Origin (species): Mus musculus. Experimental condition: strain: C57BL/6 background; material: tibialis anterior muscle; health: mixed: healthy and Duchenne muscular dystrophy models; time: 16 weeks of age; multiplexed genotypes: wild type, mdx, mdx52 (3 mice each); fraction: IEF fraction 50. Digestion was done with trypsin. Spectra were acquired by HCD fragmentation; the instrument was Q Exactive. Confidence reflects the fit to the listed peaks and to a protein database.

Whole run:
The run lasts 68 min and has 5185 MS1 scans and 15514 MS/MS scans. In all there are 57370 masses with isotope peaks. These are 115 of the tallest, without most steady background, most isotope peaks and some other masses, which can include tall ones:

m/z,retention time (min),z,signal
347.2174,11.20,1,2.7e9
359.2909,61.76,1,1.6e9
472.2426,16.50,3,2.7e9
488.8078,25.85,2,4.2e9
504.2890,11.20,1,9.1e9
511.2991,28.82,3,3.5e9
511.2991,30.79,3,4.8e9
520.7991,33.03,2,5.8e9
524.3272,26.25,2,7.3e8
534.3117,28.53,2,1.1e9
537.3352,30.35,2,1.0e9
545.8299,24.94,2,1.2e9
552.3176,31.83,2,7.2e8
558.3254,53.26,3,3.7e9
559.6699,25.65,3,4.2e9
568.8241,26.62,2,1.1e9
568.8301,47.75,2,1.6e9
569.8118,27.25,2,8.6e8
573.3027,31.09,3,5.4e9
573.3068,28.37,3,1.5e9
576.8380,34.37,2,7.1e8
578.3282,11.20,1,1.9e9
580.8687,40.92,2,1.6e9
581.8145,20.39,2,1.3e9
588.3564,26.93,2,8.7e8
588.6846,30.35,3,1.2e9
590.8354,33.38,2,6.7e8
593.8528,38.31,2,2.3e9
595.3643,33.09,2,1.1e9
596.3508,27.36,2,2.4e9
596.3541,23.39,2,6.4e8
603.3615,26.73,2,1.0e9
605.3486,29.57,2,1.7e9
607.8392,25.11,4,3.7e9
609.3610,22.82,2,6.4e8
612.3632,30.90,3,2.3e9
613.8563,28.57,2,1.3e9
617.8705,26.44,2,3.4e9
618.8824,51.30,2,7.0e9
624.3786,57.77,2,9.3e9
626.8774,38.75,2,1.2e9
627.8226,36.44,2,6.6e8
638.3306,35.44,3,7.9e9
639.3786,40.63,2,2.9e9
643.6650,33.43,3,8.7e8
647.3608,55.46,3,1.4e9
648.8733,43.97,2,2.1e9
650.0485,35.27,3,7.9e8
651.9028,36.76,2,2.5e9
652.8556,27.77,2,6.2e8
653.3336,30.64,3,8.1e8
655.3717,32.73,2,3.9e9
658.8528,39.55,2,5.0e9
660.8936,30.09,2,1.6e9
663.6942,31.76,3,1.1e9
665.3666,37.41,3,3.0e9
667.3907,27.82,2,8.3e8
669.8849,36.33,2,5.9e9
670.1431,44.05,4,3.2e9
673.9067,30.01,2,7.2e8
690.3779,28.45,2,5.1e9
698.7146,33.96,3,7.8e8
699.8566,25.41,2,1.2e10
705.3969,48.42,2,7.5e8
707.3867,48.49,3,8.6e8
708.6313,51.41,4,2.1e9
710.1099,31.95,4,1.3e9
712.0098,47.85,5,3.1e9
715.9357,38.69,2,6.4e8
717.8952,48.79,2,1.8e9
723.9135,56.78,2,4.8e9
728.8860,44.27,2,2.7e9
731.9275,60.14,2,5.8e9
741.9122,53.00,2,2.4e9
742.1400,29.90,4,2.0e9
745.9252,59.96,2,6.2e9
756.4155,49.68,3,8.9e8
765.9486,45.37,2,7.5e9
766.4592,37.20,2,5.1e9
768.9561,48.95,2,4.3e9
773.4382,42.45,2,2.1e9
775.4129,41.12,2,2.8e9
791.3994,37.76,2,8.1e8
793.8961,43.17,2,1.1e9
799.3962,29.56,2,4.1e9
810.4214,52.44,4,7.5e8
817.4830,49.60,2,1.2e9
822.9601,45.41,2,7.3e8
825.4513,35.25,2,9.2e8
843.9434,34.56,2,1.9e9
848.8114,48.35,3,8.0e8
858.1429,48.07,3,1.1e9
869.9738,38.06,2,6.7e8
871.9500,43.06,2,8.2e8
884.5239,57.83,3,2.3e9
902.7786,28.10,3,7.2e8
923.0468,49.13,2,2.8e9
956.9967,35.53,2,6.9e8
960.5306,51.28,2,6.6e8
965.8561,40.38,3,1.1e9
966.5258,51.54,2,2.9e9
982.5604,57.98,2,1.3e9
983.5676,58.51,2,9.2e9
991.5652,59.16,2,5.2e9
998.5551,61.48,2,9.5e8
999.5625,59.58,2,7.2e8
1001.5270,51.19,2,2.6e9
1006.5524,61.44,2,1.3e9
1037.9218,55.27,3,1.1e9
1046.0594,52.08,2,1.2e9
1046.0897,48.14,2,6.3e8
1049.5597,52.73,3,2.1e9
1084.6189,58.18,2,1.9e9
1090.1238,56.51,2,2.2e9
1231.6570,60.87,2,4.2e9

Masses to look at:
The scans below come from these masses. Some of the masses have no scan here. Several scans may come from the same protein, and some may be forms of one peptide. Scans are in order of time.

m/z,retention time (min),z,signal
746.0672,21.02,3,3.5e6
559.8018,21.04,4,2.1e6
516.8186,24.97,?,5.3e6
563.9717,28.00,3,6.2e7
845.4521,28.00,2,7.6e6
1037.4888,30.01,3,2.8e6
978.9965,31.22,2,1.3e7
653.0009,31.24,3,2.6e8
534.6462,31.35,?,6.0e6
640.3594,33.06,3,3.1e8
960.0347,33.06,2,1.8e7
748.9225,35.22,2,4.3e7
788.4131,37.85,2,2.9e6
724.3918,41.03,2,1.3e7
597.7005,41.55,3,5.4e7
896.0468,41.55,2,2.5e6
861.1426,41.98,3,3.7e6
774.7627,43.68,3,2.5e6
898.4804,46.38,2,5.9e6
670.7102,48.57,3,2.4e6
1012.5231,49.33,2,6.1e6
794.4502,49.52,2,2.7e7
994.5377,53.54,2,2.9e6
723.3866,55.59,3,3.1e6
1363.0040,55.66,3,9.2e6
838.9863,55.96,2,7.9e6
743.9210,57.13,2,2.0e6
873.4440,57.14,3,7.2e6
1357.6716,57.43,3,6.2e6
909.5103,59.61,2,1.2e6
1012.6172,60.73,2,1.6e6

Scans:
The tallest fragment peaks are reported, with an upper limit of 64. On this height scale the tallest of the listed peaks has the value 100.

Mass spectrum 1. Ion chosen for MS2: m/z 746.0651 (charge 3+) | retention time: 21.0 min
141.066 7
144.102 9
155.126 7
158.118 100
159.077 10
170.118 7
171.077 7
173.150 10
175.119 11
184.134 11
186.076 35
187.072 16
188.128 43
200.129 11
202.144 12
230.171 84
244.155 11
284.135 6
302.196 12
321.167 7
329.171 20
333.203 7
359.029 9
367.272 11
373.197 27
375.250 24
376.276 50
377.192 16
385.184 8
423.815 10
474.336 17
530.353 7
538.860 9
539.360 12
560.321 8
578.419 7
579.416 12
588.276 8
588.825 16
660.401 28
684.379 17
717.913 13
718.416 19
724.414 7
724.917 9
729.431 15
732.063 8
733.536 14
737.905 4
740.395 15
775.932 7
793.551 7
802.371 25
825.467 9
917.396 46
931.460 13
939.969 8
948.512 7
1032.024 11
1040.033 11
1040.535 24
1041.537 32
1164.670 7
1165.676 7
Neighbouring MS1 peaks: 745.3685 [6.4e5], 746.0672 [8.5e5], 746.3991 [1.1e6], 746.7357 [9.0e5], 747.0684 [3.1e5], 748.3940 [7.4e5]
Interpreted peaks: 376.276 y1+, 733.536 y2+, 367.272 y2++, 423.815 y3++, 474.336 y4++, 538.860 y5++, 660.401 y7++, 717.913 y8++, 187.072 b2+, 588.276 b6+, 802.371 b8+, 917.396 b9+, 530.353 y5-NH3++, 159.077 a2+, 740.395 parent-NH3+++, 230.171 cleaved tag, 539.360 y5++ 13C, 718.416 y8++ 13C
Top hit: GETSGRVDDNEETIK[+229.1629]K[+229.1629], probability 0.99

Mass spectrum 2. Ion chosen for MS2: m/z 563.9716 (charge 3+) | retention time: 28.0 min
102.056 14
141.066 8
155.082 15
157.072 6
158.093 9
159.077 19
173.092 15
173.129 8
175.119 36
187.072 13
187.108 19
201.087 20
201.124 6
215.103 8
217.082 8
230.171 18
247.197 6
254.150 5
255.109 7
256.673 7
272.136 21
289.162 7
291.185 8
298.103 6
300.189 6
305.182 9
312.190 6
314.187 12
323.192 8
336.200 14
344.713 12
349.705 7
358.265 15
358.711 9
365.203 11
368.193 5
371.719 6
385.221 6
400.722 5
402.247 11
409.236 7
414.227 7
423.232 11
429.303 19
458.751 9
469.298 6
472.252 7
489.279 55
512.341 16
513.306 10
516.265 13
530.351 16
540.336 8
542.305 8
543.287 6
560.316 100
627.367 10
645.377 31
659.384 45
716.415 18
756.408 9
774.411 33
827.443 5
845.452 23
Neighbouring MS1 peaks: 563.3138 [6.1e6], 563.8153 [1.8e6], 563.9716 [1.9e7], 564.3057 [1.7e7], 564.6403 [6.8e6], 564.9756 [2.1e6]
Interpreted peaks: 175.119 y1+, 289.162 y2+, 402.247 y3+, 489.279 y4+, 560.316 y5+, 659.384 y6+, 774.411 y7+, 358.265 b1+, 429.303 b2+, 530.351 b3+, 645.377 b4+, 323.192 b4++, 716.415 b5+, 358.711 b5++, 845.452 b6+, 423.232 b6++, 458.751 b7++, 516.265 b8++, 158.093 y1-NH3+, 272.136 y2-NH3+, 385.221 y3-NH3+, 472.252 y4-NH3+, 542.305 y5-H2O+, 543.287 y5-NH3+, 512.341 b3-H2O+, 256.673 b3-H2O++, 627.367 b4-H2O+, 314.187 b4-H2O++, 349.705 b5-H2O++, 827.443 b6-H2O+, 414.227 b6-H2O++, 141.066 int. AS-H2O, 155.082 int. AT-H2O, 159.077 int. AS, 173.092 int. AT, 173.129 int. SL-CO, 187.072 int. DA, 187.108 int. DV-CO, 201.087 int. AE, 201.124 int. SL, 215.103 int. DV, 217.082 int. TD, 102.056 immonium E, 230.171 cleaved tag
Top hit: [+229.1629]-KATDAEADVASLNR, probability 0.85; else K[+229.1629]ATDAEADVASLNR, probability 0.15

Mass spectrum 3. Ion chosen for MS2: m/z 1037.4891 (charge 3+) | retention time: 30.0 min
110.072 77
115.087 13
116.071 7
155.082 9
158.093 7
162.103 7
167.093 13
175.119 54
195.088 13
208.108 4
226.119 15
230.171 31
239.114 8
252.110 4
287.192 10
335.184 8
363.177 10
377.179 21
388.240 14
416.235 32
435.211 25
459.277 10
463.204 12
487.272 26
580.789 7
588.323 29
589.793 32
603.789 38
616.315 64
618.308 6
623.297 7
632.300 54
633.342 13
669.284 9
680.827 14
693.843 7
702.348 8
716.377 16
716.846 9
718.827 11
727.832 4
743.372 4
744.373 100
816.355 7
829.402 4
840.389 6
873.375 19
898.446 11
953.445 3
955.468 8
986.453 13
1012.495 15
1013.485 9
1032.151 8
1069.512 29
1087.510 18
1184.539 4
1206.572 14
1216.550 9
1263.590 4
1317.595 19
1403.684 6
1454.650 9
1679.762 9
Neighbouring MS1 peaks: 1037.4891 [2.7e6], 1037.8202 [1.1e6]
Interpreted peaks: 175.119 y1+, 377.179 y3+, 669.284 y5+, 816.355 y6+, 873.375 y7+, 986.453 y8+, 1087.510 y9+, 1216.550 y10+, 1317.595 y11+, 1454.650 y12+, 727.832 y12++, 1679.762 y14+, 840.389 y14++, 287.192 b1+, 416.235 b2+, 487.272 b3+, 616.315 b4+, 744.373 b5+, 898.446 b7+, 955.468 b8+, 1012.495 b9+, 1069.512 b10+, 1206.572 b11+, 603.789 b11++, 1263.590 b12+, 632.300 b12++, 680.827 b13++, 158.093 y1-NH3+, 718.827 y12-H2O++, 623.297 b12-H2O++, 388.240 a2+, 459.277 a3+, 588.323 a4+, 716.377 a5+, 155.082 int. PG, 167.093 int. GH-CO, 195.088 int. GH, 226.119 int. QP, 239.114 int. HT, 252.110 int. GGH, 363.177 int. PQH, 463.204 int. PGGGGH, 110.072 immonium H, 230.171 cleaved tag
Top hit: [+229.1629]-GEAEQPGGGGHGPAPQHTETLGFYESDR, probability 0.99

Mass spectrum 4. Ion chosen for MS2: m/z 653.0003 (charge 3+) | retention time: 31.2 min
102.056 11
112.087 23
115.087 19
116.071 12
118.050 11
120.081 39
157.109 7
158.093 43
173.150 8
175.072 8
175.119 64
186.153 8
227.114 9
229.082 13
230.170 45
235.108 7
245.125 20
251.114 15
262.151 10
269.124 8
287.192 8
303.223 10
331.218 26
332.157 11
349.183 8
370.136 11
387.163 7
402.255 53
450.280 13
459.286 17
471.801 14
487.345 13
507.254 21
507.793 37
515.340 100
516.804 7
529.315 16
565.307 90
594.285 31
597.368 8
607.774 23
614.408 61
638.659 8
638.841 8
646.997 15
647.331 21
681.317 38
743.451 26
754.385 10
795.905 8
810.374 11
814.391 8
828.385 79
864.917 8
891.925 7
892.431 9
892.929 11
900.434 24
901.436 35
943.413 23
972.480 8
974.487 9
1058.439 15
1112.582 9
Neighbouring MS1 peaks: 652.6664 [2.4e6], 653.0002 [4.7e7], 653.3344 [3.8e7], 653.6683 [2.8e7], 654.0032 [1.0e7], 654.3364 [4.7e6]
Interpreted peaks: 175.119 y1+, 262.151 y2+, 349.183 y3+, 507.254 y5+, 594.285 y6+, 681.317 y7+, 828.385 y8+, 943.413 y9+, 1058.439 y10+, 607.774 y11++, 331.218 b1+, 402.255 b2+, 515.340 b3+, 614.408 b4+, 743.451 b5+, 450.280 b6++, 507.793 b7++, 565.307 b8++, 638.841 b9++, 754.385 b12++, 157.109 y1-H2O+, 158.093 y1-NH3+, 245.125 y2-NH3+, 332.157 y3-NH3+, 810.374 y8-H2O+, 1112.582 b8-NH3+, 795.905 b13-H2O++, 303.223 a1+, 487.345 a3+, 646.997 parent-H2O+++, 647.331 parent-NH3+++, 175.072 int. SS, 235.108 int. FS, 387.163 int. RDD, 102.056 immonium E, 112.087 immonium R-NH3, 120.081 immonium F, 230.170 cleaved tag
Top hit: [+229.1629]-TALVERDDFSSGTSSR, probability 0.99

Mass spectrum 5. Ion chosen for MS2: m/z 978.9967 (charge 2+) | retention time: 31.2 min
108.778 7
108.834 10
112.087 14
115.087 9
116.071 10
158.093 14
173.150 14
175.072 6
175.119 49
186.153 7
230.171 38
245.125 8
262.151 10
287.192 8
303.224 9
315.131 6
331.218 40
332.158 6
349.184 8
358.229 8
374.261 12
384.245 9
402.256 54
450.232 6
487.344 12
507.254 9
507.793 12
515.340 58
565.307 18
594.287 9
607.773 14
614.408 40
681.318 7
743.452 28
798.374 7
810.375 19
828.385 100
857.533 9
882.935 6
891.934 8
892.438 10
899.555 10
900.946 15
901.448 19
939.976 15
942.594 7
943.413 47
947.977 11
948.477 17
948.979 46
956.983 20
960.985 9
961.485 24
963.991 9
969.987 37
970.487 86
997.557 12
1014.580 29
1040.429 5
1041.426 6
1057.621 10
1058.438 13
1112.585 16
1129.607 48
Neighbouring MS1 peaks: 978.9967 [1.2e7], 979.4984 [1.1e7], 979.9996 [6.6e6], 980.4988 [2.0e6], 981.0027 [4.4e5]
Same neutral mass as scan 4, in a different charge state and at about the same time. Recurring here: that scan's y3+, y5+, y6+, y7+, y8+, y9+, y10+ and y11++.
Interpreted peaks: 175.119 y1+, 262.151 y2+, 349.184 y3+, 450.232 y4+, 507.254 y5+, 594.287 y6+, 681.318 y7+, 828.385 y8+, 943.413 y9+, 1058.438 y10+, 607.773 y11++, 331.218 b1+, 402.256 b2+, 515.340 b3+, 614.408 b4+, 743.452 b5+, 899.555 b6+, 1014.580 b7+, 1129.607 b8+, 565.307 b8++, 891.934 b15++, 158.093 y1-NH3+, 245.125 y2-NH3+, 332.158 y3-NH3+, 810.375 y8-H2O+, 1040.429 y10-H2O+, 384.245 b2-H2O+, 997.557 b7-NH3+, 1112.585 b8-NH3+, 882.935 b15-H2O++, 303.224 a1+, 374.261 a2+, 487.344 a3+, 969.987 parent-H2O++, 970.487 parent-NH3++, 175.072 int. SS, 112.087 immonium R-NH3, 230.171 cleaved tag, 892.438 b15++ 13C, 1041.426 y10-H2O+ 13C
Top hit: [+229.1629]-TALVERDDFSSGTSSR, probability 0.99

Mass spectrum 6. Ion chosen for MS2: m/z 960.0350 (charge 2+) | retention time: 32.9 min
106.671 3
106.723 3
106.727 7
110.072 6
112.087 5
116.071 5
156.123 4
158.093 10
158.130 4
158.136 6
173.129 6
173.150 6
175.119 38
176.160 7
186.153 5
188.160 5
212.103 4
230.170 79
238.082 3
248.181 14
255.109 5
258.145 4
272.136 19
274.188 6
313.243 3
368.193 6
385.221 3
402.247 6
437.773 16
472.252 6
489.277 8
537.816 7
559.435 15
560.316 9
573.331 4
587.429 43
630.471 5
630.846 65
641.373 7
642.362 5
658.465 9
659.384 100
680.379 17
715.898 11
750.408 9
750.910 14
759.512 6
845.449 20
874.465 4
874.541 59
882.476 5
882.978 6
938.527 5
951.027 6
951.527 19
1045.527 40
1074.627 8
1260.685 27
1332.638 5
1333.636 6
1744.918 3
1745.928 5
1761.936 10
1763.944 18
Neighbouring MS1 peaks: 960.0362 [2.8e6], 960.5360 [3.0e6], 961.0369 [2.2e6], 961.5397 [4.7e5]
Against scan 2, this peptide measures about 229.16 Da heavier. Recurring here: scan 2's y1+, y3+, y4+, y5+ and y6+. Shifted by that mass: scan 2's b1+ to 587.429, b2+ to 658.465, b3+ to 759.512, b4+ to 874.541, b6+ to 1074.627.
Interpreted peaks: 175.119 y1+, 402.247 y3+, 489.277 y4+, 560.316 y5+, 659.384 y6+, 845.449 y8+, 1045.527 y10+, 1332.638 y13+, 587.429 b1+, 658.465 b2+, 759.512 b3+, 874.541 b4+, 1074.627 b6+, 573.331 b7++, 1260.685 b8+, 630.846 b8++, 680.379 b9++, 715.898 b10++, 158.093 y1-NH3+, 272.136 y2-NH3+, 385.221 y3-NH3+, 472.252 y4-NH3+, 641.373 y6-H2O+, 642.362 y6-NH3+, 750.408 b11-H2O++, 559.435 a1+, 630.471 a2+, 951.027 parent-H2O++, 951.527 parent-NH3++, 258.145 int. VAS, 112.087 immonium R-NH3, 230.170 cleaved tag, 750.910 b11-H2O++ 13C, 1333.636 y13+ 13C
Top hit: [+229.1629]-K[+229.1629]ATDAEADVASLNR, probability 0.99

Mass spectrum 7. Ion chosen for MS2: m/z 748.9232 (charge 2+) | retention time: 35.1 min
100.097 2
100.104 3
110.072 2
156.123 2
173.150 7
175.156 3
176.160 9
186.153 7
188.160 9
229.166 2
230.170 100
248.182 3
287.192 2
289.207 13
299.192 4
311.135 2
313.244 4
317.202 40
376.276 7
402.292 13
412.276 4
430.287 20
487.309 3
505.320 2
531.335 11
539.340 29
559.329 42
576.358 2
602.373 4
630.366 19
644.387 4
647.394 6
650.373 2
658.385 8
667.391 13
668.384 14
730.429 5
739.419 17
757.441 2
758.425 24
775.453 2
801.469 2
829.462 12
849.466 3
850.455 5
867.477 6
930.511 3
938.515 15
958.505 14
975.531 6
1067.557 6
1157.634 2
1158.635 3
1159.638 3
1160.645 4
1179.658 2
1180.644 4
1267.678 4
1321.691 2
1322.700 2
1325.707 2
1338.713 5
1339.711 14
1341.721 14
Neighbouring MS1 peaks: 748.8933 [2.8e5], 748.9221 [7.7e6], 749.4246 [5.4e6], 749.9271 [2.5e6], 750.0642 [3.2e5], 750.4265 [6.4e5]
Interpreted peaks: 539.340 y2+, 668.384 y3+, 739.419 y4+, 867.477 y5+, 938.515 y6+, 1067.557 y7+, 1180.644 y8+, 317.202 b1+, 430.287 b2+, 559.329 b3+, 630.366 b4+, 758.425 b5+, 829.462 b6+, 958.505 b7+, 658.385 b8++, 650.373 y3-H2O+, 849.466 y5-H2O+, 850.455 y5-NH3+, 412.276 b2-H2O+, 289.207 a1+, 402.292 a2+, 531.335 a3+, 602.373 a4+, 730.429 a5+, 801.469 a6+, 930.511 a7+, 487.309 int. EK[+229.1629], 230.170 cleaved tag
Top hit: [+229.1629]-SLEAQAEK[+229.1629]Y, probability 0.99

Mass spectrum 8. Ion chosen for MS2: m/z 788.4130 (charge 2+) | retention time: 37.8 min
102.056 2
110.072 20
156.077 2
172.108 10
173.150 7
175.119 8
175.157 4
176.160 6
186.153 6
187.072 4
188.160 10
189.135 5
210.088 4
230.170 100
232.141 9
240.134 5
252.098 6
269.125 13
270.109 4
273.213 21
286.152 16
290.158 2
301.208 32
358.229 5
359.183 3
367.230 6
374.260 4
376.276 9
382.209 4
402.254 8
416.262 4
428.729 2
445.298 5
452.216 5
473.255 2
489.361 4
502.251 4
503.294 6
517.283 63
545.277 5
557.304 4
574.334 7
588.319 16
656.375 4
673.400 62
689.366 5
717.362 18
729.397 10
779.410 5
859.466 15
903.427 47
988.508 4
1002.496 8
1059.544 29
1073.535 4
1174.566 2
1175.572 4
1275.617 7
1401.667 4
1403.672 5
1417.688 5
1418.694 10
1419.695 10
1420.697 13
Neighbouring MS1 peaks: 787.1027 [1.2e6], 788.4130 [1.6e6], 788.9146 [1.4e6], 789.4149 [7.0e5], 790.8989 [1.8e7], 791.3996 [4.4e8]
Interpreted peaks: 189.135 y1+, 416.262 y3+, 503.294 y4+, 574.334 y5+, 673.400 y6+, 859.466 y8+, 988.508 y9+, 1059.544 y10+, 1174.566 y11+, 1275.617 y12+, 301.208 b1+, 402.254 b2+, 517.283 b3+, 588.319 b4+, 717.362 b5+, 903.427 b7+, 1002.496 b8+, 1073.535 b9+, 172.108 y1-NH3+, 286.152 y2-NH3+, 557.304 y5-NH3+, 656.375 y6-NH3+, 273.213 a1+, 374.260 a2+, 689.366 a5+, 779.410 parent-H2O++, 187.072 int. DA, 102.056 immonium E, 230.170 cleaved tag
Top hit: [+229.1629]-ATDAEADVASLNR[+14.0157], probability 0.90

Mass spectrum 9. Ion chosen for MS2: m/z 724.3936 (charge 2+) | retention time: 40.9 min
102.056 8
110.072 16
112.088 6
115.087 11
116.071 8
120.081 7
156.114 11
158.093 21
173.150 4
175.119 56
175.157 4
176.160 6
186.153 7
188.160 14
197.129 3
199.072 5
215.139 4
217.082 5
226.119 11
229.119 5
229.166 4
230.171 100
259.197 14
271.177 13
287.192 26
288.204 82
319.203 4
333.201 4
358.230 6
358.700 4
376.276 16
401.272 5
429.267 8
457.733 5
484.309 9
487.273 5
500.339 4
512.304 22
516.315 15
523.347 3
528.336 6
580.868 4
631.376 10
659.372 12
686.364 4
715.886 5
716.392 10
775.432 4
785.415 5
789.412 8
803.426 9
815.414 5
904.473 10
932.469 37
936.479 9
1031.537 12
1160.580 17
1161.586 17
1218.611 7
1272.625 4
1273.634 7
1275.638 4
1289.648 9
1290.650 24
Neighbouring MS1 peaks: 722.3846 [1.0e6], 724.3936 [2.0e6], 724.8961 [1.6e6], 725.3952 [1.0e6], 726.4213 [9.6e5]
Interpreted peaks: 175.119 y1+, 288.204 y2+, 516.315 y4+, 789.412 y7+, 936.479 y8+, 1161.586 y10+, 287.192 b1+, 512.304 b3+, 659.372 b4+, 716.392 b5+, 803.426 b6+, 932.469 b7+, 1031.537 b8+, 1160.580 b9+, 158.093 y1-NH3+, 271.177 y2-NH3+, 785.415 b6-H2O+, 259.197 a1+, 484.309 a3+, 631.376 a4+, 775.432 a6+, 904.473 a7+, 715.886 parent-NH3++, 199.072 int. SE-H2O, 217.082 int. SE, 226.119 int. PQ, 229.119 int. EV, 102.056 immonium E, 112.088 immonium R-NH3, 120.081 immonium F, 230.171 cleaved tag
Top hit: [+229.1629]-GPQFGSEVELR, probability 0.99

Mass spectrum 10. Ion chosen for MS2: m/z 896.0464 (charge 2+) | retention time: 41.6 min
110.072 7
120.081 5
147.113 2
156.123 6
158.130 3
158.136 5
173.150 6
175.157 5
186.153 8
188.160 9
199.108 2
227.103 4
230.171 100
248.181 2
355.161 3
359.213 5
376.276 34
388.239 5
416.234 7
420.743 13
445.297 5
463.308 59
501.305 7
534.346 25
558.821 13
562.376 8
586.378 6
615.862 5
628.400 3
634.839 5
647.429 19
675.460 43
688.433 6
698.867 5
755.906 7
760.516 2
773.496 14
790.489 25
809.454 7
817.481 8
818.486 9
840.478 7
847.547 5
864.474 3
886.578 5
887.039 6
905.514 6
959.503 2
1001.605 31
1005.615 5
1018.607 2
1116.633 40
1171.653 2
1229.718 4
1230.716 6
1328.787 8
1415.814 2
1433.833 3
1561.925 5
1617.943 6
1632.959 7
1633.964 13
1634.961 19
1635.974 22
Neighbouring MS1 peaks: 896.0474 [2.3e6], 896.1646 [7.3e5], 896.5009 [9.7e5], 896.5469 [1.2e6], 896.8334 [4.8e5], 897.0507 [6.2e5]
Interpreted peaks: 376.276 y1+, 463.308 y2+, 562.376 y3+, 675.460 y4+, 790.489 y5+, 905.514 y6+, 1018.607 y7+, 688.433 y8++, 416.234 b2+, 773.496 b3+, 886.578 b4+, 1001.605 b5+, 501.305 b5++, 1116.633 b6+, 558.821 b6++, 1229.718 b7+, 1328.787 b8+, 1415.814 b9+, 445.297 y2-H2O+, 388.239 a2+, 887.039 parent-H2O++, 586.378 int. K[+229.1629]LD, 230.171 cleaved tag, 1230.716 b7+ 13C
Top hit: [+229.1629]-GEK[+229.1629]LDDLVSK[+229.1629], probability 0.99

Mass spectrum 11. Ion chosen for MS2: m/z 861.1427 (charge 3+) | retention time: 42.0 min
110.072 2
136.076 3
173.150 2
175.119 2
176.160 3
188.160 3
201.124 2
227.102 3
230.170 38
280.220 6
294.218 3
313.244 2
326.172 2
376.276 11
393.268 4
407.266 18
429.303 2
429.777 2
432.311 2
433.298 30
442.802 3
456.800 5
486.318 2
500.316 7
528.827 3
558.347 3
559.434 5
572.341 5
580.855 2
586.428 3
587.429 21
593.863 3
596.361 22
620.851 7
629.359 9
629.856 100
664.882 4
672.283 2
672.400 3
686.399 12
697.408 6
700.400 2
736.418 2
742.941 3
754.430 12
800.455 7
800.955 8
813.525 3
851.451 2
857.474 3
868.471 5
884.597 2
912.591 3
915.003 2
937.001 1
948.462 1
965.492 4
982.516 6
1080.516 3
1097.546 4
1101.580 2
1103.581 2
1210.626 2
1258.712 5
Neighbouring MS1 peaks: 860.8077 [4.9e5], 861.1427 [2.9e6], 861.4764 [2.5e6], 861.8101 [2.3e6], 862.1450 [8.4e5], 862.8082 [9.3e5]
Interpreted peaks: 376.276 y1+, 433.298 y2+, 596.361 y3+, 697.408 y4+, 754.430 y5+, 868.471 y6+, 982.516 y7+, 1097.546 y8+, 1210.626 y9+, 587.429 b1+, 294.218 b1++, 813.525 b3+, 407.266 b3++, 912.591 b4+, 456.800 b4++, 500.316 b5++, 528.827 b6++, 572.341 b7++, 1258.712 b8+, 629.856 b8++, 686.399 b9++, 742.941 b10++, 800.455 b11++, 857.474 b12++, 1103.581 b17++, 736.418 y5-H2O+, 851.451 y6-NH3+, 965.492 y7-NH3+, 1080.516 y8-NH3+, 620.851 b8-H2O++, 559.434 a1+, 884.597 a4+, 227.102 int. PE, 326.172 int. PEV, 136.076 immonium Y, 230.170 cleaved tag, 800.955 b11++ 13C
Top hit: [+229.1629]-K[+229.1629]PEVSGSDILDNNGTYGK[+229.1629], probability 0.99

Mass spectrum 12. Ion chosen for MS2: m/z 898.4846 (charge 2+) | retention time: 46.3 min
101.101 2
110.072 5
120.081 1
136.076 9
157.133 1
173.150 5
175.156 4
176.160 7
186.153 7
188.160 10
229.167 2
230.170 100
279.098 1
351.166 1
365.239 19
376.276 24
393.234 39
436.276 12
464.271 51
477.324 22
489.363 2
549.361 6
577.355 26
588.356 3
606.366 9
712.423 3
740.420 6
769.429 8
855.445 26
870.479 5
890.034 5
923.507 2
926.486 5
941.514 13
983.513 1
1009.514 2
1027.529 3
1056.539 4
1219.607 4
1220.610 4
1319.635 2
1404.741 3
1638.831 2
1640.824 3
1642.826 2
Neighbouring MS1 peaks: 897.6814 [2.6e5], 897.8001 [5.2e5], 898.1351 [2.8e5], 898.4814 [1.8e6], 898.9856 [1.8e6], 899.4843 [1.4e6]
Interpreted peaks: 376.276 y1+, 477.324 y2+, 606.366 y3+, 769.429 y4+, 870.479 y5+, 941.514 y6+, 1056.539 y7+, 1219.607 y8+, 393.234 b1+, 464.271 b2+, 577.355 b3+, 740.420 b4+, 855.445 b5+, 926.486 b6+, 1027.529 b7+, 1319.635 b9+, 588.356 y3-H2O+, 923.507 y6-H2O+, 1009.514 b7-H2O+, 365.239 a1+, 436.276 a2+, 549.361 a3+, 712.423 a4+, 279.098 int. YD, 136.076 immonium Y, 230.170 cleaved tag, 1220.610 y8+ 13C
Top hit: [+229.1629]-YALYDATYETK[+229.1629], probability 0.99

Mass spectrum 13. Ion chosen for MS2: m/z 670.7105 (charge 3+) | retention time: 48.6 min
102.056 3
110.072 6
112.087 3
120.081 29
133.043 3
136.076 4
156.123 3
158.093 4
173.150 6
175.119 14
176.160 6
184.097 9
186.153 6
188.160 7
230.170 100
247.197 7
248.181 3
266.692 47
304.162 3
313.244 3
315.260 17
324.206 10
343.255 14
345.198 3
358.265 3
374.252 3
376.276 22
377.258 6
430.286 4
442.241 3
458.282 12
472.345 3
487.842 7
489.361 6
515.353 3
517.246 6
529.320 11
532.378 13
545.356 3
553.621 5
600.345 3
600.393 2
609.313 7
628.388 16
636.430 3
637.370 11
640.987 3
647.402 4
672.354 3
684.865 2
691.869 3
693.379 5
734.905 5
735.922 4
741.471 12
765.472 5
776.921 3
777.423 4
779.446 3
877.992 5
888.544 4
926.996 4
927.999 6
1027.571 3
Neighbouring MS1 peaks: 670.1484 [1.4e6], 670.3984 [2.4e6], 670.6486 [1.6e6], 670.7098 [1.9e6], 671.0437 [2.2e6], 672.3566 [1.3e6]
Interpreted peaks: 175.119 y1+, 532.378 y2+, 266.692 y2++, 647.402 y3+, 324.206 y3++, 691.869 y9++, 776.921 y11++, 458.282 b1+, 529.320 b2+, 628.388 b3+, 741.471 b4+, 888.544 b5+, 158.093 y1-NH3+, 515.353 y2-NH3+, 430.286 a1+, 600.393 a3+, 112.087 immonium R-NH3, 120.081 immonium F, 133.043 immonium C(cam), 230.170 cleaved tag, 777.423 y11++ 13C
Top hit: [+229.1629]-K[+100.0160]AVLFC[+57.0215]LSDDK[+229.1629]R, probability 0.90

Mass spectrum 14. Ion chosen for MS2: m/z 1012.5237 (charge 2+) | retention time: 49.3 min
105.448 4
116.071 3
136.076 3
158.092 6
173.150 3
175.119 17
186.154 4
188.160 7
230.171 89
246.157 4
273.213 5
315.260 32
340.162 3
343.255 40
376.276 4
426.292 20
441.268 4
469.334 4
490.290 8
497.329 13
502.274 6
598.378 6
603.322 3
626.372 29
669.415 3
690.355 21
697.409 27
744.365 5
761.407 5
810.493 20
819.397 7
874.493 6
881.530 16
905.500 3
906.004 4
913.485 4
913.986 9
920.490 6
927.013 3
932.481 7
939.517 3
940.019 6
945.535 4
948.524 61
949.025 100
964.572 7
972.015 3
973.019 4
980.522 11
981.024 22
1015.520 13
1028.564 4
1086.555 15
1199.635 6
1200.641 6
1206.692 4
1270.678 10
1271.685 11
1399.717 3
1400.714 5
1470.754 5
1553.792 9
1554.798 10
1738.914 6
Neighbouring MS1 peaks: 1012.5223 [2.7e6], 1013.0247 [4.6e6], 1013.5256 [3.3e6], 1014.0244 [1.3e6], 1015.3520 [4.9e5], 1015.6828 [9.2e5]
Interpreted peaks: 175.119 y1+, 246.157 y2+, 502.274 y4+, 603.322 y5+, 690.355 y6+, 819.397 y7+, 932.481 y8+, 343.255 b1+, 490.290 b2+, 761.407 b5+, 874.493 b6+, 945.535 b7+, 158.092 y1-NH3+, 1015.520 y9-CH4SO+, 1086.555 y10-CH4SO+, 1199.635 y11-CH4SO+, 1270.678 y12-CH4SO+, 1399.717 y13-CH4SO+, 1470.754 y14-CH4SO+, 426.292 b2-CH4SO+, 497.329 b3-CH4SO+, 626.372 b4-CH4SO+, 697.409 b5-CH4SO+, 810.493 b6-CH4SO+, 881.530 b7-CH4SO+, 1028.564 b8-CH4SO+, 315.260 a1+, 980.522 parent-CH4SO++, 230.171 cleaved tag, 981.024 parent-CH4SO++ 13C, 1200.641 y11-CH4SO+ 13C, 1271.685 y12-CH4SO+ 13C, 1400.714 y13-CH4SO+ 13C
Top hit: [+229.1629]-LM[+15.9949]AEALAM[+15.9949]IESTQQAR, probability 0.99

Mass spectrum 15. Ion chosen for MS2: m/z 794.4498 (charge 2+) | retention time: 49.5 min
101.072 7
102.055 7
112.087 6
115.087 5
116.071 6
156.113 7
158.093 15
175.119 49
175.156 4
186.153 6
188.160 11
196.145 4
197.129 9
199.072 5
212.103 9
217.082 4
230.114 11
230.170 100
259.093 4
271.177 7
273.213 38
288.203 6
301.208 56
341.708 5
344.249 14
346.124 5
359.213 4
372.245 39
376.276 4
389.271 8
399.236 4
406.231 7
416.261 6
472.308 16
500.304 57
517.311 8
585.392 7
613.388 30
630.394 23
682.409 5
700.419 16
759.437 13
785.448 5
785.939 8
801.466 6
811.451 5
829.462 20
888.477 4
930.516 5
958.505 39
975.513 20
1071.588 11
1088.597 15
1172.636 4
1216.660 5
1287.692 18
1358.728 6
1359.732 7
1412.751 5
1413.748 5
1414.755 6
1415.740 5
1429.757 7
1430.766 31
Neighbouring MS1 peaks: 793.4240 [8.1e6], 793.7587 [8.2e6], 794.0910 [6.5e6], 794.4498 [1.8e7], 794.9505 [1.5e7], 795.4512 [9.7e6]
Interpreted peaks: 175.119 y1+, 288.203 y2+, 416.261 y3+, 517.311 y4+, 630.394 y5+, 759.437 y6+, 888.477 y7+, 975.513 y8+, 1088.597 y9+, 1216.660 y10+, 1287.692 y11+, 301.208 b1+, 372.245 b2+, 500.304 b3+, 613.388 b4+, 700.419 b5+, 829.462 b6+, 958.505 b7+, 1071.588 b8+, 1172.636 b9+, 158.093 y1-NH3+, 271.177 y2-NH3+, 399.236 y3-NH3+, 682.409 b5-H2O+, 811.451 b6-H2O+, 273.213 a1+, 344.249 a2+, 472.308 a3+, 585.392 a4+, 801.466 a6+, 930.516 a7+, 785.448 parent-H2O++, 785.939 parent-NH3++, 199.072 int. SE-H2O, 212.103 int. TQ-H2O, 217.082 int. SE, 230.114 int. TQ, 259.093 int. EE, 346.124 int. SEE, 101.072 immonium Q, 102.055 immonium E, 112.087 immonium R-NH3, 230.170 cleaved tag
Top hit: [+229.1629]-AAQLSEELTQLR, probability 0.99

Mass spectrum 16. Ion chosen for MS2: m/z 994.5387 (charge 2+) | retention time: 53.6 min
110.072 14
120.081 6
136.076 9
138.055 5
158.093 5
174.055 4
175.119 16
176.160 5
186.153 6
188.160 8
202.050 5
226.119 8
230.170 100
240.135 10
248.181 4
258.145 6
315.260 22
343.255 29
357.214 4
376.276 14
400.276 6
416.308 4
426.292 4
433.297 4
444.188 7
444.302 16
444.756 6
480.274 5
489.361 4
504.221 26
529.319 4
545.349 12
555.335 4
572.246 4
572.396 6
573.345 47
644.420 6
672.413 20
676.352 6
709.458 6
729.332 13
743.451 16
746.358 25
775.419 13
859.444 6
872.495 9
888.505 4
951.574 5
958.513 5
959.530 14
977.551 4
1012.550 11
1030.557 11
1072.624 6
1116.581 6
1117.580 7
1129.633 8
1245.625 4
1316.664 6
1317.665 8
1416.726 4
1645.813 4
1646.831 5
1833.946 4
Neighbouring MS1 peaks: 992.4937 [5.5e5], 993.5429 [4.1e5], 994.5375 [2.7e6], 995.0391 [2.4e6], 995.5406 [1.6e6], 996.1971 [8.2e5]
Interpreted peaks: 175.119 y1+, 746.358 y5+, 859.444 y6+, 958.513 y7+, 1116.581 y9+, 1245.625 y10+, 1316.664 y11+, 1645.813 y14+, 343.255 b1+, 444.302 b2+, 573.345 b3+, 672.413 b4+, 743.451 b5+, 872.495 b6+, 959.530 b7+, 1030.557 b8+, 1129.633 b9+, 158.093 y1-NH3+, 504.221 y3-NH3+, 729.332 y5-NH3+, 426.292 b2-H2O+, 555.335 b3-H2O+, 1012.550 b8-H2O+, 315.260 a1+, 416.308 a2+, 545.349 a3+, 644.420 a4+, 226.119 int. PQ, 240.135 int. SAV-H2O, 258.145 int. SAV, 444.188 int. PQW[+31.9898], 572.246 int. PQW[+31.9898]Q, 230.170 cleaved tag, 1117.580 y9+ 13C, 1317.665 y11+ 13C
Top hit: [+229.1629]-LTEVAESAVIPQW[+31.9898]QR, probability 0.85; else anything else, probability 0.15

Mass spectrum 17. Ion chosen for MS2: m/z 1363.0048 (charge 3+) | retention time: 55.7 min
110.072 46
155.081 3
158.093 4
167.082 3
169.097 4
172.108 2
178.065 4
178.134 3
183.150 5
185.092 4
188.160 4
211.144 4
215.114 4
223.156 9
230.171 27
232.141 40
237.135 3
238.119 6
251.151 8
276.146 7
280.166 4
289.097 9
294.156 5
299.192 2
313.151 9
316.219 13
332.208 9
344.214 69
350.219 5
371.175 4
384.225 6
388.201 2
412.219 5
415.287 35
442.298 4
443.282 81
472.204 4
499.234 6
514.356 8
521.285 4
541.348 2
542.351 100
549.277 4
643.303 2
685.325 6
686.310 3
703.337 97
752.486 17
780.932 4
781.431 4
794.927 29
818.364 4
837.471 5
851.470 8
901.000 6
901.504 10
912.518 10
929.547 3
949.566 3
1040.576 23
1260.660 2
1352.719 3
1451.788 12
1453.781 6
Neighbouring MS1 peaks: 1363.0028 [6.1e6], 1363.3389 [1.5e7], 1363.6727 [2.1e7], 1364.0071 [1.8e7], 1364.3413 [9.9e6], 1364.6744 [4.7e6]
Interpreted peaks: 232.141 y2+, 703.337 y7+, 818.364 y8+, 344.214 b1+, 443.282 b2+, 542.351 b3+, 752.486 b5+, 912.518 b6+, 1040.576 b7+, 1352.719 b11+, 1451.788 b12+, 794.927 b13++, 851.470 b14++, 901.000 b15++, 158.093 y1-NH3+, 215.114 y2-NH3+, 685.325 y7-H2O+, 686.310 y7-NH3+, 316.219 a1+, 415.287 a2+, 514.356 a3+, 155.081 int. PG, 167.082 int. PS-H2O, 169.097 int. PA, 183.150 int. PI-CO, 185.092 int. PS, 211.144 int. PI, 223.156 int. HI-CO, 237.135 int. VH, 251.151 int. HI, 289.097 int. C[+57.0215]Q, 294.156 int. GVH, 313.151 int. QPS, 350.219 int. VHI, 371.175 int. PIC[+57.0215], 412.219 int. PSAGV, 472.204 int. PATSD, 499.234 int. PIC[+57.0215]Q, 549.277 int. PSAGVH, 110.072 immonium H, 230.171 cleaved tag, 901.504 b15++ 13C
Top hit: [+229.1629]-NVVPIC[+57.0215]QPSAGVHIVMPGYYSPENM[+15.9949]GLLDPATSDGR, probability 0.45; else [+229.1629]-NVVPIC[+57.0215]QPSAGVHIVM[+15.9949]PGYYSPENMGLLDPATSDGR, probability 0.45

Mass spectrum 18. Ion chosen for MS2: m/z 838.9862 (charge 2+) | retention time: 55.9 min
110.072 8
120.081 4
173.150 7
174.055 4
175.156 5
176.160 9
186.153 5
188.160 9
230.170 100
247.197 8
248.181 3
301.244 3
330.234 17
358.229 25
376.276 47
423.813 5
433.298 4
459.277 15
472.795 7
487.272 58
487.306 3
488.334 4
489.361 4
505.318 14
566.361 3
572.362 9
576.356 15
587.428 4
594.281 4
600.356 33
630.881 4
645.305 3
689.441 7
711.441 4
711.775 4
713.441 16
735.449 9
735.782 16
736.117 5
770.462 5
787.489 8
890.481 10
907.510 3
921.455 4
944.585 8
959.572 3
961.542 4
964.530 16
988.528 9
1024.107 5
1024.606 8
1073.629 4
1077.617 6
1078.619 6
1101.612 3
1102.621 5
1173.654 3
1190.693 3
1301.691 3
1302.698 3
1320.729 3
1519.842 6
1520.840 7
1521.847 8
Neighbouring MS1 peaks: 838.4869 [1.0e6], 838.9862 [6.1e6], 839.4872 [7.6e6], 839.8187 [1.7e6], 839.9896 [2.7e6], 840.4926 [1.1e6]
Interpreted peaks: 376.276 y1+, 505.318 y2+, 576.356 y3+, 689.441 y4+, 907.510 y5+, 964.530 y6+, 1077.617 y7+, 1190.693 y8+, 358.229 b1+, 487.272 b2+, 600.356 b3+, 713.441 b4+, 770.462 b5+, 988.528 b6+, 1101.612 b7+, 1301.691 b9+, 487.306 y2-H2O+, 890.481 y5-NH3+, 330.234 a1+, 459.277 a2+, 572.362 a3+, 230.170 cleaved tag, 1078.619 y7+ 13C, 1302.698 b9+ 13C
Top hit: [+229.1629]-QELLGW[+31.9898]LAEK[+229.1629], probability 0.90

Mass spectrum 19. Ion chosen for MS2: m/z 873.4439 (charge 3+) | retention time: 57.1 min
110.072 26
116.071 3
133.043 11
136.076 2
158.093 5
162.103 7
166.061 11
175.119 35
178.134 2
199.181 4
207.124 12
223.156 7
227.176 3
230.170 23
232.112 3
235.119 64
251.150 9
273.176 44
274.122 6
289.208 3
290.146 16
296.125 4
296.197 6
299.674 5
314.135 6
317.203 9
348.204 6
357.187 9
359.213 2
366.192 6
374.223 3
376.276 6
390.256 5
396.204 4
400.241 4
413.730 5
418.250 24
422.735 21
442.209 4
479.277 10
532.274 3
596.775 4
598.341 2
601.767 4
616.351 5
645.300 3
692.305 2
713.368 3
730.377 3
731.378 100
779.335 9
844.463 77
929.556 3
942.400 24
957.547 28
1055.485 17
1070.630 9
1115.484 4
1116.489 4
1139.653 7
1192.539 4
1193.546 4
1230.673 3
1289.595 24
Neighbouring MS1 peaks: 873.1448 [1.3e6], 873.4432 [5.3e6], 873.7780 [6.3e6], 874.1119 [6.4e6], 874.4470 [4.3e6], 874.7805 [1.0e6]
Interpreted peaks: 175.119 y1+, 290.146 y2+, 532.274 y4+, 692.305 y5+, 779.335 y6+, 942.400 y7+, 1055.485 y8+, 1192.539 y9+, 596.775 y9++, 1289.595 y10+, 645.300 y10++, 317.203 b1+, 418.250 b2+, 616.351 b4+, 731.378 b5+, 844.463 b6+, 957.547 b7+, 1070.630 b8+, 1230.673 b9+, 158.093 y1-NH3+, 400.241 b2-H2O+, 598.341 b4-H2O+, 713.368 b5-H2O+, 289.208 a1+, 390.256 a2+, 929.556 a7+, 199.181 int. LI-CO, 207.124 int. PH-CO, 223.156 int. HL-CO, 227.176 int. LI, 235.119 int. PH, 251.150 int. HL, 274.122 int. LC[+57.0215], 296.125 int. PTD-H2O, 314.135 int. PTD, 348.204 int. PHL, 110.072 immonium H, 133.043 immonium C(cam), 136.076 immonium Y, 230.170 cleaved tag, 1193.546 y9+ 13C
Top hit: [+229.1629]-STPTDLILC[+57.0215]VPHLYSC[+57.0215]LEDR, probability 0.99

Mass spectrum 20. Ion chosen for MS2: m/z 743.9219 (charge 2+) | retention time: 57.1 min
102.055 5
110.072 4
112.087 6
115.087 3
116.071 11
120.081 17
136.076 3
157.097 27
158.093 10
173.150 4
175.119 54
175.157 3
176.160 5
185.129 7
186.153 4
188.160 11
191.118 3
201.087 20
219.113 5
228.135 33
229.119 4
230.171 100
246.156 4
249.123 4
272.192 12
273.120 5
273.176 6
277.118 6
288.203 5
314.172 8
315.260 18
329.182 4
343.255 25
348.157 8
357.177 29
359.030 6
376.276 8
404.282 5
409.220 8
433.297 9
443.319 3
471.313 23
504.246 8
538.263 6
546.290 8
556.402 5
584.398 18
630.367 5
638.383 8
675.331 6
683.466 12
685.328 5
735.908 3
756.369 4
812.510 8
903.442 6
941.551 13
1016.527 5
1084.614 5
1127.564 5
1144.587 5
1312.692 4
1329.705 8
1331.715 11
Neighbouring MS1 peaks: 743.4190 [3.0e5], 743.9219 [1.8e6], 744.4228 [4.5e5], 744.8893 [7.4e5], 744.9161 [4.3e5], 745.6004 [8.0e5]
Interpreted peaks: 175.119 y1+, 546.290 y4+, 675.331 y5+, 903.442 y7+, 1016.527 y8+, 1144.587 y9+, 343.255 b1+, 471.313 b2+, 584.398 b3+, 683.466 b4+, 812.510 b5+, 941.551 b6+, 1084.614 b7+, 158.093 y1-NH3+, 273.120 y2-NH3+, 1127.564 y9-NH3+, 315.260 a1+, 443.319 a2+, 556.402 a3+, 102.055 immonium E, 112.087 immonium R-NH3, 230.171 cleaved tag
Top hit: [+229.1629]-IQLVEEE[+14.0157]LDR, probability 0.90

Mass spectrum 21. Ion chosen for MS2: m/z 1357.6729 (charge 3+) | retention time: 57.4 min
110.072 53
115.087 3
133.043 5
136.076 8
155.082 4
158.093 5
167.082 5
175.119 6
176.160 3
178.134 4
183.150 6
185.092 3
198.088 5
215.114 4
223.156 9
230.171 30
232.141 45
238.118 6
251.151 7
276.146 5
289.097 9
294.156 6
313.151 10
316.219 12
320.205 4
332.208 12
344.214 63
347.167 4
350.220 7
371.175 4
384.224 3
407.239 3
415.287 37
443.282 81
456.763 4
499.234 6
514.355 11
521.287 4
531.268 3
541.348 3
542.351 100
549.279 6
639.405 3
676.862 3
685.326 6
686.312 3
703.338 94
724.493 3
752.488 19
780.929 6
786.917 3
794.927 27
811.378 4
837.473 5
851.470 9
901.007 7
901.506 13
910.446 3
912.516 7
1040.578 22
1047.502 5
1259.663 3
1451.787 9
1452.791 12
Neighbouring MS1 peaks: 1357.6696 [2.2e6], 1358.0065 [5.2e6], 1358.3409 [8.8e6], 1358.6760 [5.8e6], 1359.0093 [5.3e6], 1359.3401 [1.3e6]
Interpreted peaks: 175.119 y1+, 232.141 y2+, 347.167 y3+, 703.338 y7+, 344.214 b1+, 443.282 b2+, 542.351 b3+, 639.405 b4+, 752.488 b5+, 912.516 b6+, 1040.578 b7+, 1451.787 b12+, 794.927 b13++, 851.470 b14++, 901.007 b15++, 158.093 y1-NH3+, 215.114 y2-NH3+, 685.326 y7-H2O+, 686.312 y7-NH3+, 316.219 a1+, 415.287 a2+, 514.355 a3+, 724.493 a5+, 155.082 int. PG, 167.082 int. PS-H2O, 185.092 int. PS, 223.156 int. HI-CO, 251.151 int. HI, 289.097 int. C[+57.0215]Q, 294.156 int. GVH, 313.151 int. QPS, 350.220 int. VHI, 371.175 int. PIC[+57.0215], 407.239 int. GVHI, 499.234 int. PIC[+57.0215]Q, 549.279 int. PSAGVH, 110.072 immonium H, 133.043 immonium C(cam), 136.076 immonium Y, 230.171 cleaved tag, 901.506 b15++ 13C, 1452.791 b12+ 13C
Top hit: [+229.1629]-NVVPIC[+57.0215]QPSAGVHIVMPGYYSPENMGLLDPATSDGR, probability 0.90

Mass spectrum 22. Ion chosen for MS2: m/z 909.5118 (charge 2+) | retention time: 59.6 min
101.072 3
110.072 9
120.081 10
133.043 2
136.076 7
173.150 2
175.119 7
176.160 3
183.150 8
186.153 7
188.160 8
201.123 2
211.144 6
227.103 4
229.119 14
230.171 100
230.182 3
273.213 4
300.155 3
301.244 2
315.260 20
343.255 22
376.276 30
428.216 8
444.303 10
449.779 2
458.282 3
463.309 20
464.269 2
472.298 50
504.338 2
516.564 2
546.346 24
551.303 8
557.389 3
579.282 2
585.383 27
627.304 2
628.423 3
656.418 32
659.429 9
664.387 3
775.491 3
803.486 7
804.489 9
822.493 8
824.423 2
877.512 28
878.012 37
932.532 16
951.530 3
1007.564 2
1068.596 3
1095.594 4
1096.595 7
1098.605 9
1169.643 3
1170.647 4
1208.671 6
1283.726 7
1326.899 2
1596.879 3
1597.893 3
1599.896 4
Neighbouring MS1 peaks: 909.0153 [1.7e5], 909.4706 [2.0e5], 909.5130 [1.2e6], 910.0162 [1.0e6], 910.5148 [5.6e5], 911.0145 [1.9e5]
Interpreted peaks: 376.276 y1+, 463.309 y2+, 343.255 b1+, 472.298 b2+, 585.383 b3+, 656.418 b4+, 803.486 b5+, 932.532 b6+, 1095.594 b7+, 1208.671 b8+, 546.346 y3-CH4SO+, 659.429 y4-CH4SO+, 822.493 y5-CH4SO+, 951.530 y6-CH4SO+, 1098.605 y7-CH4SO+, 1169.643 y8-CH4SO+, 315.260 a1+, 444.303 a2+, 557.389 a3+, 628.423 a4+, 775.491 a5+, 877.512 parent-CH4SO++, 120.081 immonium F, 136.076 immonium Y, 230.171 cleaved tag, 878.012 parent-CH4SO++ 13C, 1170.647 y8-CH4SO+ 13C
Top hit: [+229.1629]-LELAFEYLM[+15.9949]SK[+229.1629], probability 0.99

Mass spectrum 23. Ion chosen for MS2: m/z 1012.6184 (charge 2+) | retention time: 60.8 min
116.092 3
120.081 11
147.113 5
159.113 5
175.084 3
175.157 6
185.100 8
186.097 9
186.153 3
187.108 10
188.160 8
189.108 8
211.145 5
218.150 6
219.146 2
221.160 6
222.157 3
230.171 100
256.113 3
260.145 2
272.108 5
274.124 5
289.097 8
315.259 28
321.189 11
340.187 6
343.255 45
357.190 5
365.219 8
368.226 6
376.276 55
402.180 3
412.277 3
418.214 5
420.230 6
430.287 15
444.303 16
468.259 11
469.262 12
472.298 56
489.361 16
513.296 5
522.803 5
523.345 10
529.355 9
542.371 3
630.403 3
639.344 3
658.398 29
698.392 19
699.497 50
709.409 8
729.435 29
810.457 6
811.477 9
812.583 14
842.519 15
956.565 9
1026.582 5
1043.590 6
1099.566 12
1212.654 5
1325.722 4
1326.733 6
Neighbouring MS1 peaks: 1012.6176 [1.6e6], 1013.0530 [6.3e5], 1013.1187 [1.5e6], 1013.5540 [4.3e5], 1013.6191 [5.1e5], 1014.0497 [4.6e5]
Interpreted peaks: 376.276 y1+, 489.361 y2+, 699.497 y4+, 812.583 y5+, 343.255 b1+, 472.298 b2+, 698.392 b4+, 811.477 b5+, 1099.566 b7+, 1212.654 b8+, 315.259 a1+, 444.303 a2+, 211.145 int. LP, 274.124 int. LC[+57.0215], 289.097 int. C[+57.0215]Q, 340.187 int. PEL, 402.180 int. LC[+57.0215]Q, 230.171 cleaved tag
Top hit: [+229.1629]-LEPELC[+57.0215]QILPLLK[+229.1629], probability 0.99

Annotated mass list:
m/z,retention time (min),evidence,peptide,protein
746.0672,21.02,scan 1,GETSGRVDDNEETIK[+229.1629]K[+229.1629],Ak1
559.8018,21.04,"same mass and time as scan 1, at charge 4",GETSGRVDDNEETIK[+229.1629]K[+229.1629],Ak1
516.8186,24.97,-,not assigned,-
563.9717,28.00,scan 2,[+229.1629]-KATDAEADVASLNR (site uncertain),Tpm1 (or a close relative)
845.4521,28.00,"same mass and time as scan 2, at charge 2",[+229.1629]-KATDAEADVASLNR (site uncertain),Tpm1 (or a close relative)
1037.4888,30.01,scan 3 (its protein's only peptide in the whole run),[+229.1629]-GEAEQPGGGGHGPAPQHTETLGFYESDR,Tapt1 (rests on one peptide)
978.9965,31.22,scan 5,[+229.1629]-TALVERDDFSSGTSSR,Gpd2
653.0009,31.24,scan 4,[+229.1629]-TALVERDDFSSGTSSR,Gpd2
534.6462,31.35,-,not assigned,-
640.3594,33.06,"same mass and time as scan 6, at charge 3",[+229.1629]-K[+229.1629]ATDAEADVASLNR,Tpm1 (or a close relative)
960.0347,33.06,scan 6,[+229.1629]-K[+229.1629]ATDAEADVASLNR,Tpm1 (or a close relative)
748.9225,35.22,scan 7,[+229.1629]-SLEAQAEK[+229.1629]Y,Tpm1 (or a close relative)
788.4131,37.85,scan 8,[+229.1629]-ATDAEADVASLNR[+14.0157],Tpm1 (or a close relative)
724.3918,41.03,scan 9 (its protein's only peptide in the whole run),[+229.1629]-GPQFGSEVELR,Ace (rests on one peptide)
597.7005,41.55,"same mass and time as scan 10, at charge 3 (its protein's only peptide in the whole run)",[+229.1629]-GEK[+229.1629]LDDLVSK[+229.1629],Ykt6 (rests on one peptide)
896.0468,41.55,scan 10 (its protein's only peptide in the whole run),[+229.1629]-GEK[+229.1629]LDDLVSK[+229.1629],Ykt6 (rests on one peptide)
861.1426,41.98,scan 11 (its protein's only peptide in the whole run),[+229.1629]-K[+229.1629]PEVSGSDILDNNGTYGK[+229.1629],Prkcd (rests on one peptide)
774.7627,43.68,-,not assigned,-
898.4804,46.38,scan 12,[+229.1629]-YALYDATYETK[+229.1629],Cfl2 (or a close relative)
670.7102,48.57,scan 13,[+229.1629]-K[+100.0160]AVLFC[+57.0215]LSDDK[+229.1629]R,Cfl2
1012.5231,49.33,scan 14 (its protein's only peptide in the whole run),[+229.1629]-LM[+15.9949]AEALAM[+15.9949]IESTQQAR,Prkcq (rests on one peptide)
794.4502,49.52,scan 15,[+229.1629]-AAQLSEELTQLR,Sync
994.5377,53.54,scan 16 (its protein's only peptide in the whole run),[+229.1629]-LTEVAESAVIPQW[+31.9898]QR,Aars2 (rests on one peptide)
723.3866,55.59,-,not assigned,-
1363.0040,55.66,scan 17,[+229.1629]-NVVPIC[+57.0215]QPSAGVHIVMPGYYSPENM[+15.9949]GLLDPATSDGR (site uncertain),Gpd2
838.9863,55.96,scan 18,[+229.1629]-QELLGW[+31.9898]LAEK[+229.1629],Ckap5
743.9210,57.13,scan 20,[+229.1629]-IQLVEEE[+14.0157]LDR,Tpm1 (or a close relative)
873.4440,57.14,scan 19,[+229.1629]-STPTDLILC[+57.0215]VPHLYSC[+57.0215]LEDR,Ckap5
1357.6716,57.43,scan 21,[+229.1629]-NVVPIC[+57.0215]QPSAGVHIVMPGYYSPENMGLLDPATSDGR,Gpd2
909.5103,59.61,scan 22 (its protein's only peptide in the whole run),[+229.1629]-LELAFEYLM[+15.9949]SK[+229.1629],Snx17 (rests on one peptide)
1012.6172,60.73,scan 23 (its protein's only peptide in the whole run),[+229.1629]-LEPELC[+57.0215]QILPLLK[+229.1629],Tlr3 (rests on one peptide)

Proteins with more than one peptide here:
- Scans 2, 6, 7, 8 and 20: 4 peptides of Tropomyosin alpha-1 chain (Tpm1, P58771). These scans cover residues 77-90, 92-101 and 206-214 of its 284 residues. Each could also come from a close relative.
- Scans 4, 5, 17 and 21: 2 peptides of Glycerol-3-phosphate dehydrogenase, mitochondrial (Gpd2, Q64521). These scans cover residues 95-110 and 304-339 of its 727 residues.
- Scans 12 and 13: 2 peptides of Cofilin-2 (Cfl2, P45591). These scans cover residues 34-45 and 82-92 of its 166 residues. 1 of the peptides could also come from a close relative.
- Scans 18 and 19: 2 peptides of Cytoskeleton-associated protein 5 (Ckap5, K3W4R5). These scans cover residues 996-1005 and 1011-1030 of its 2032 residues.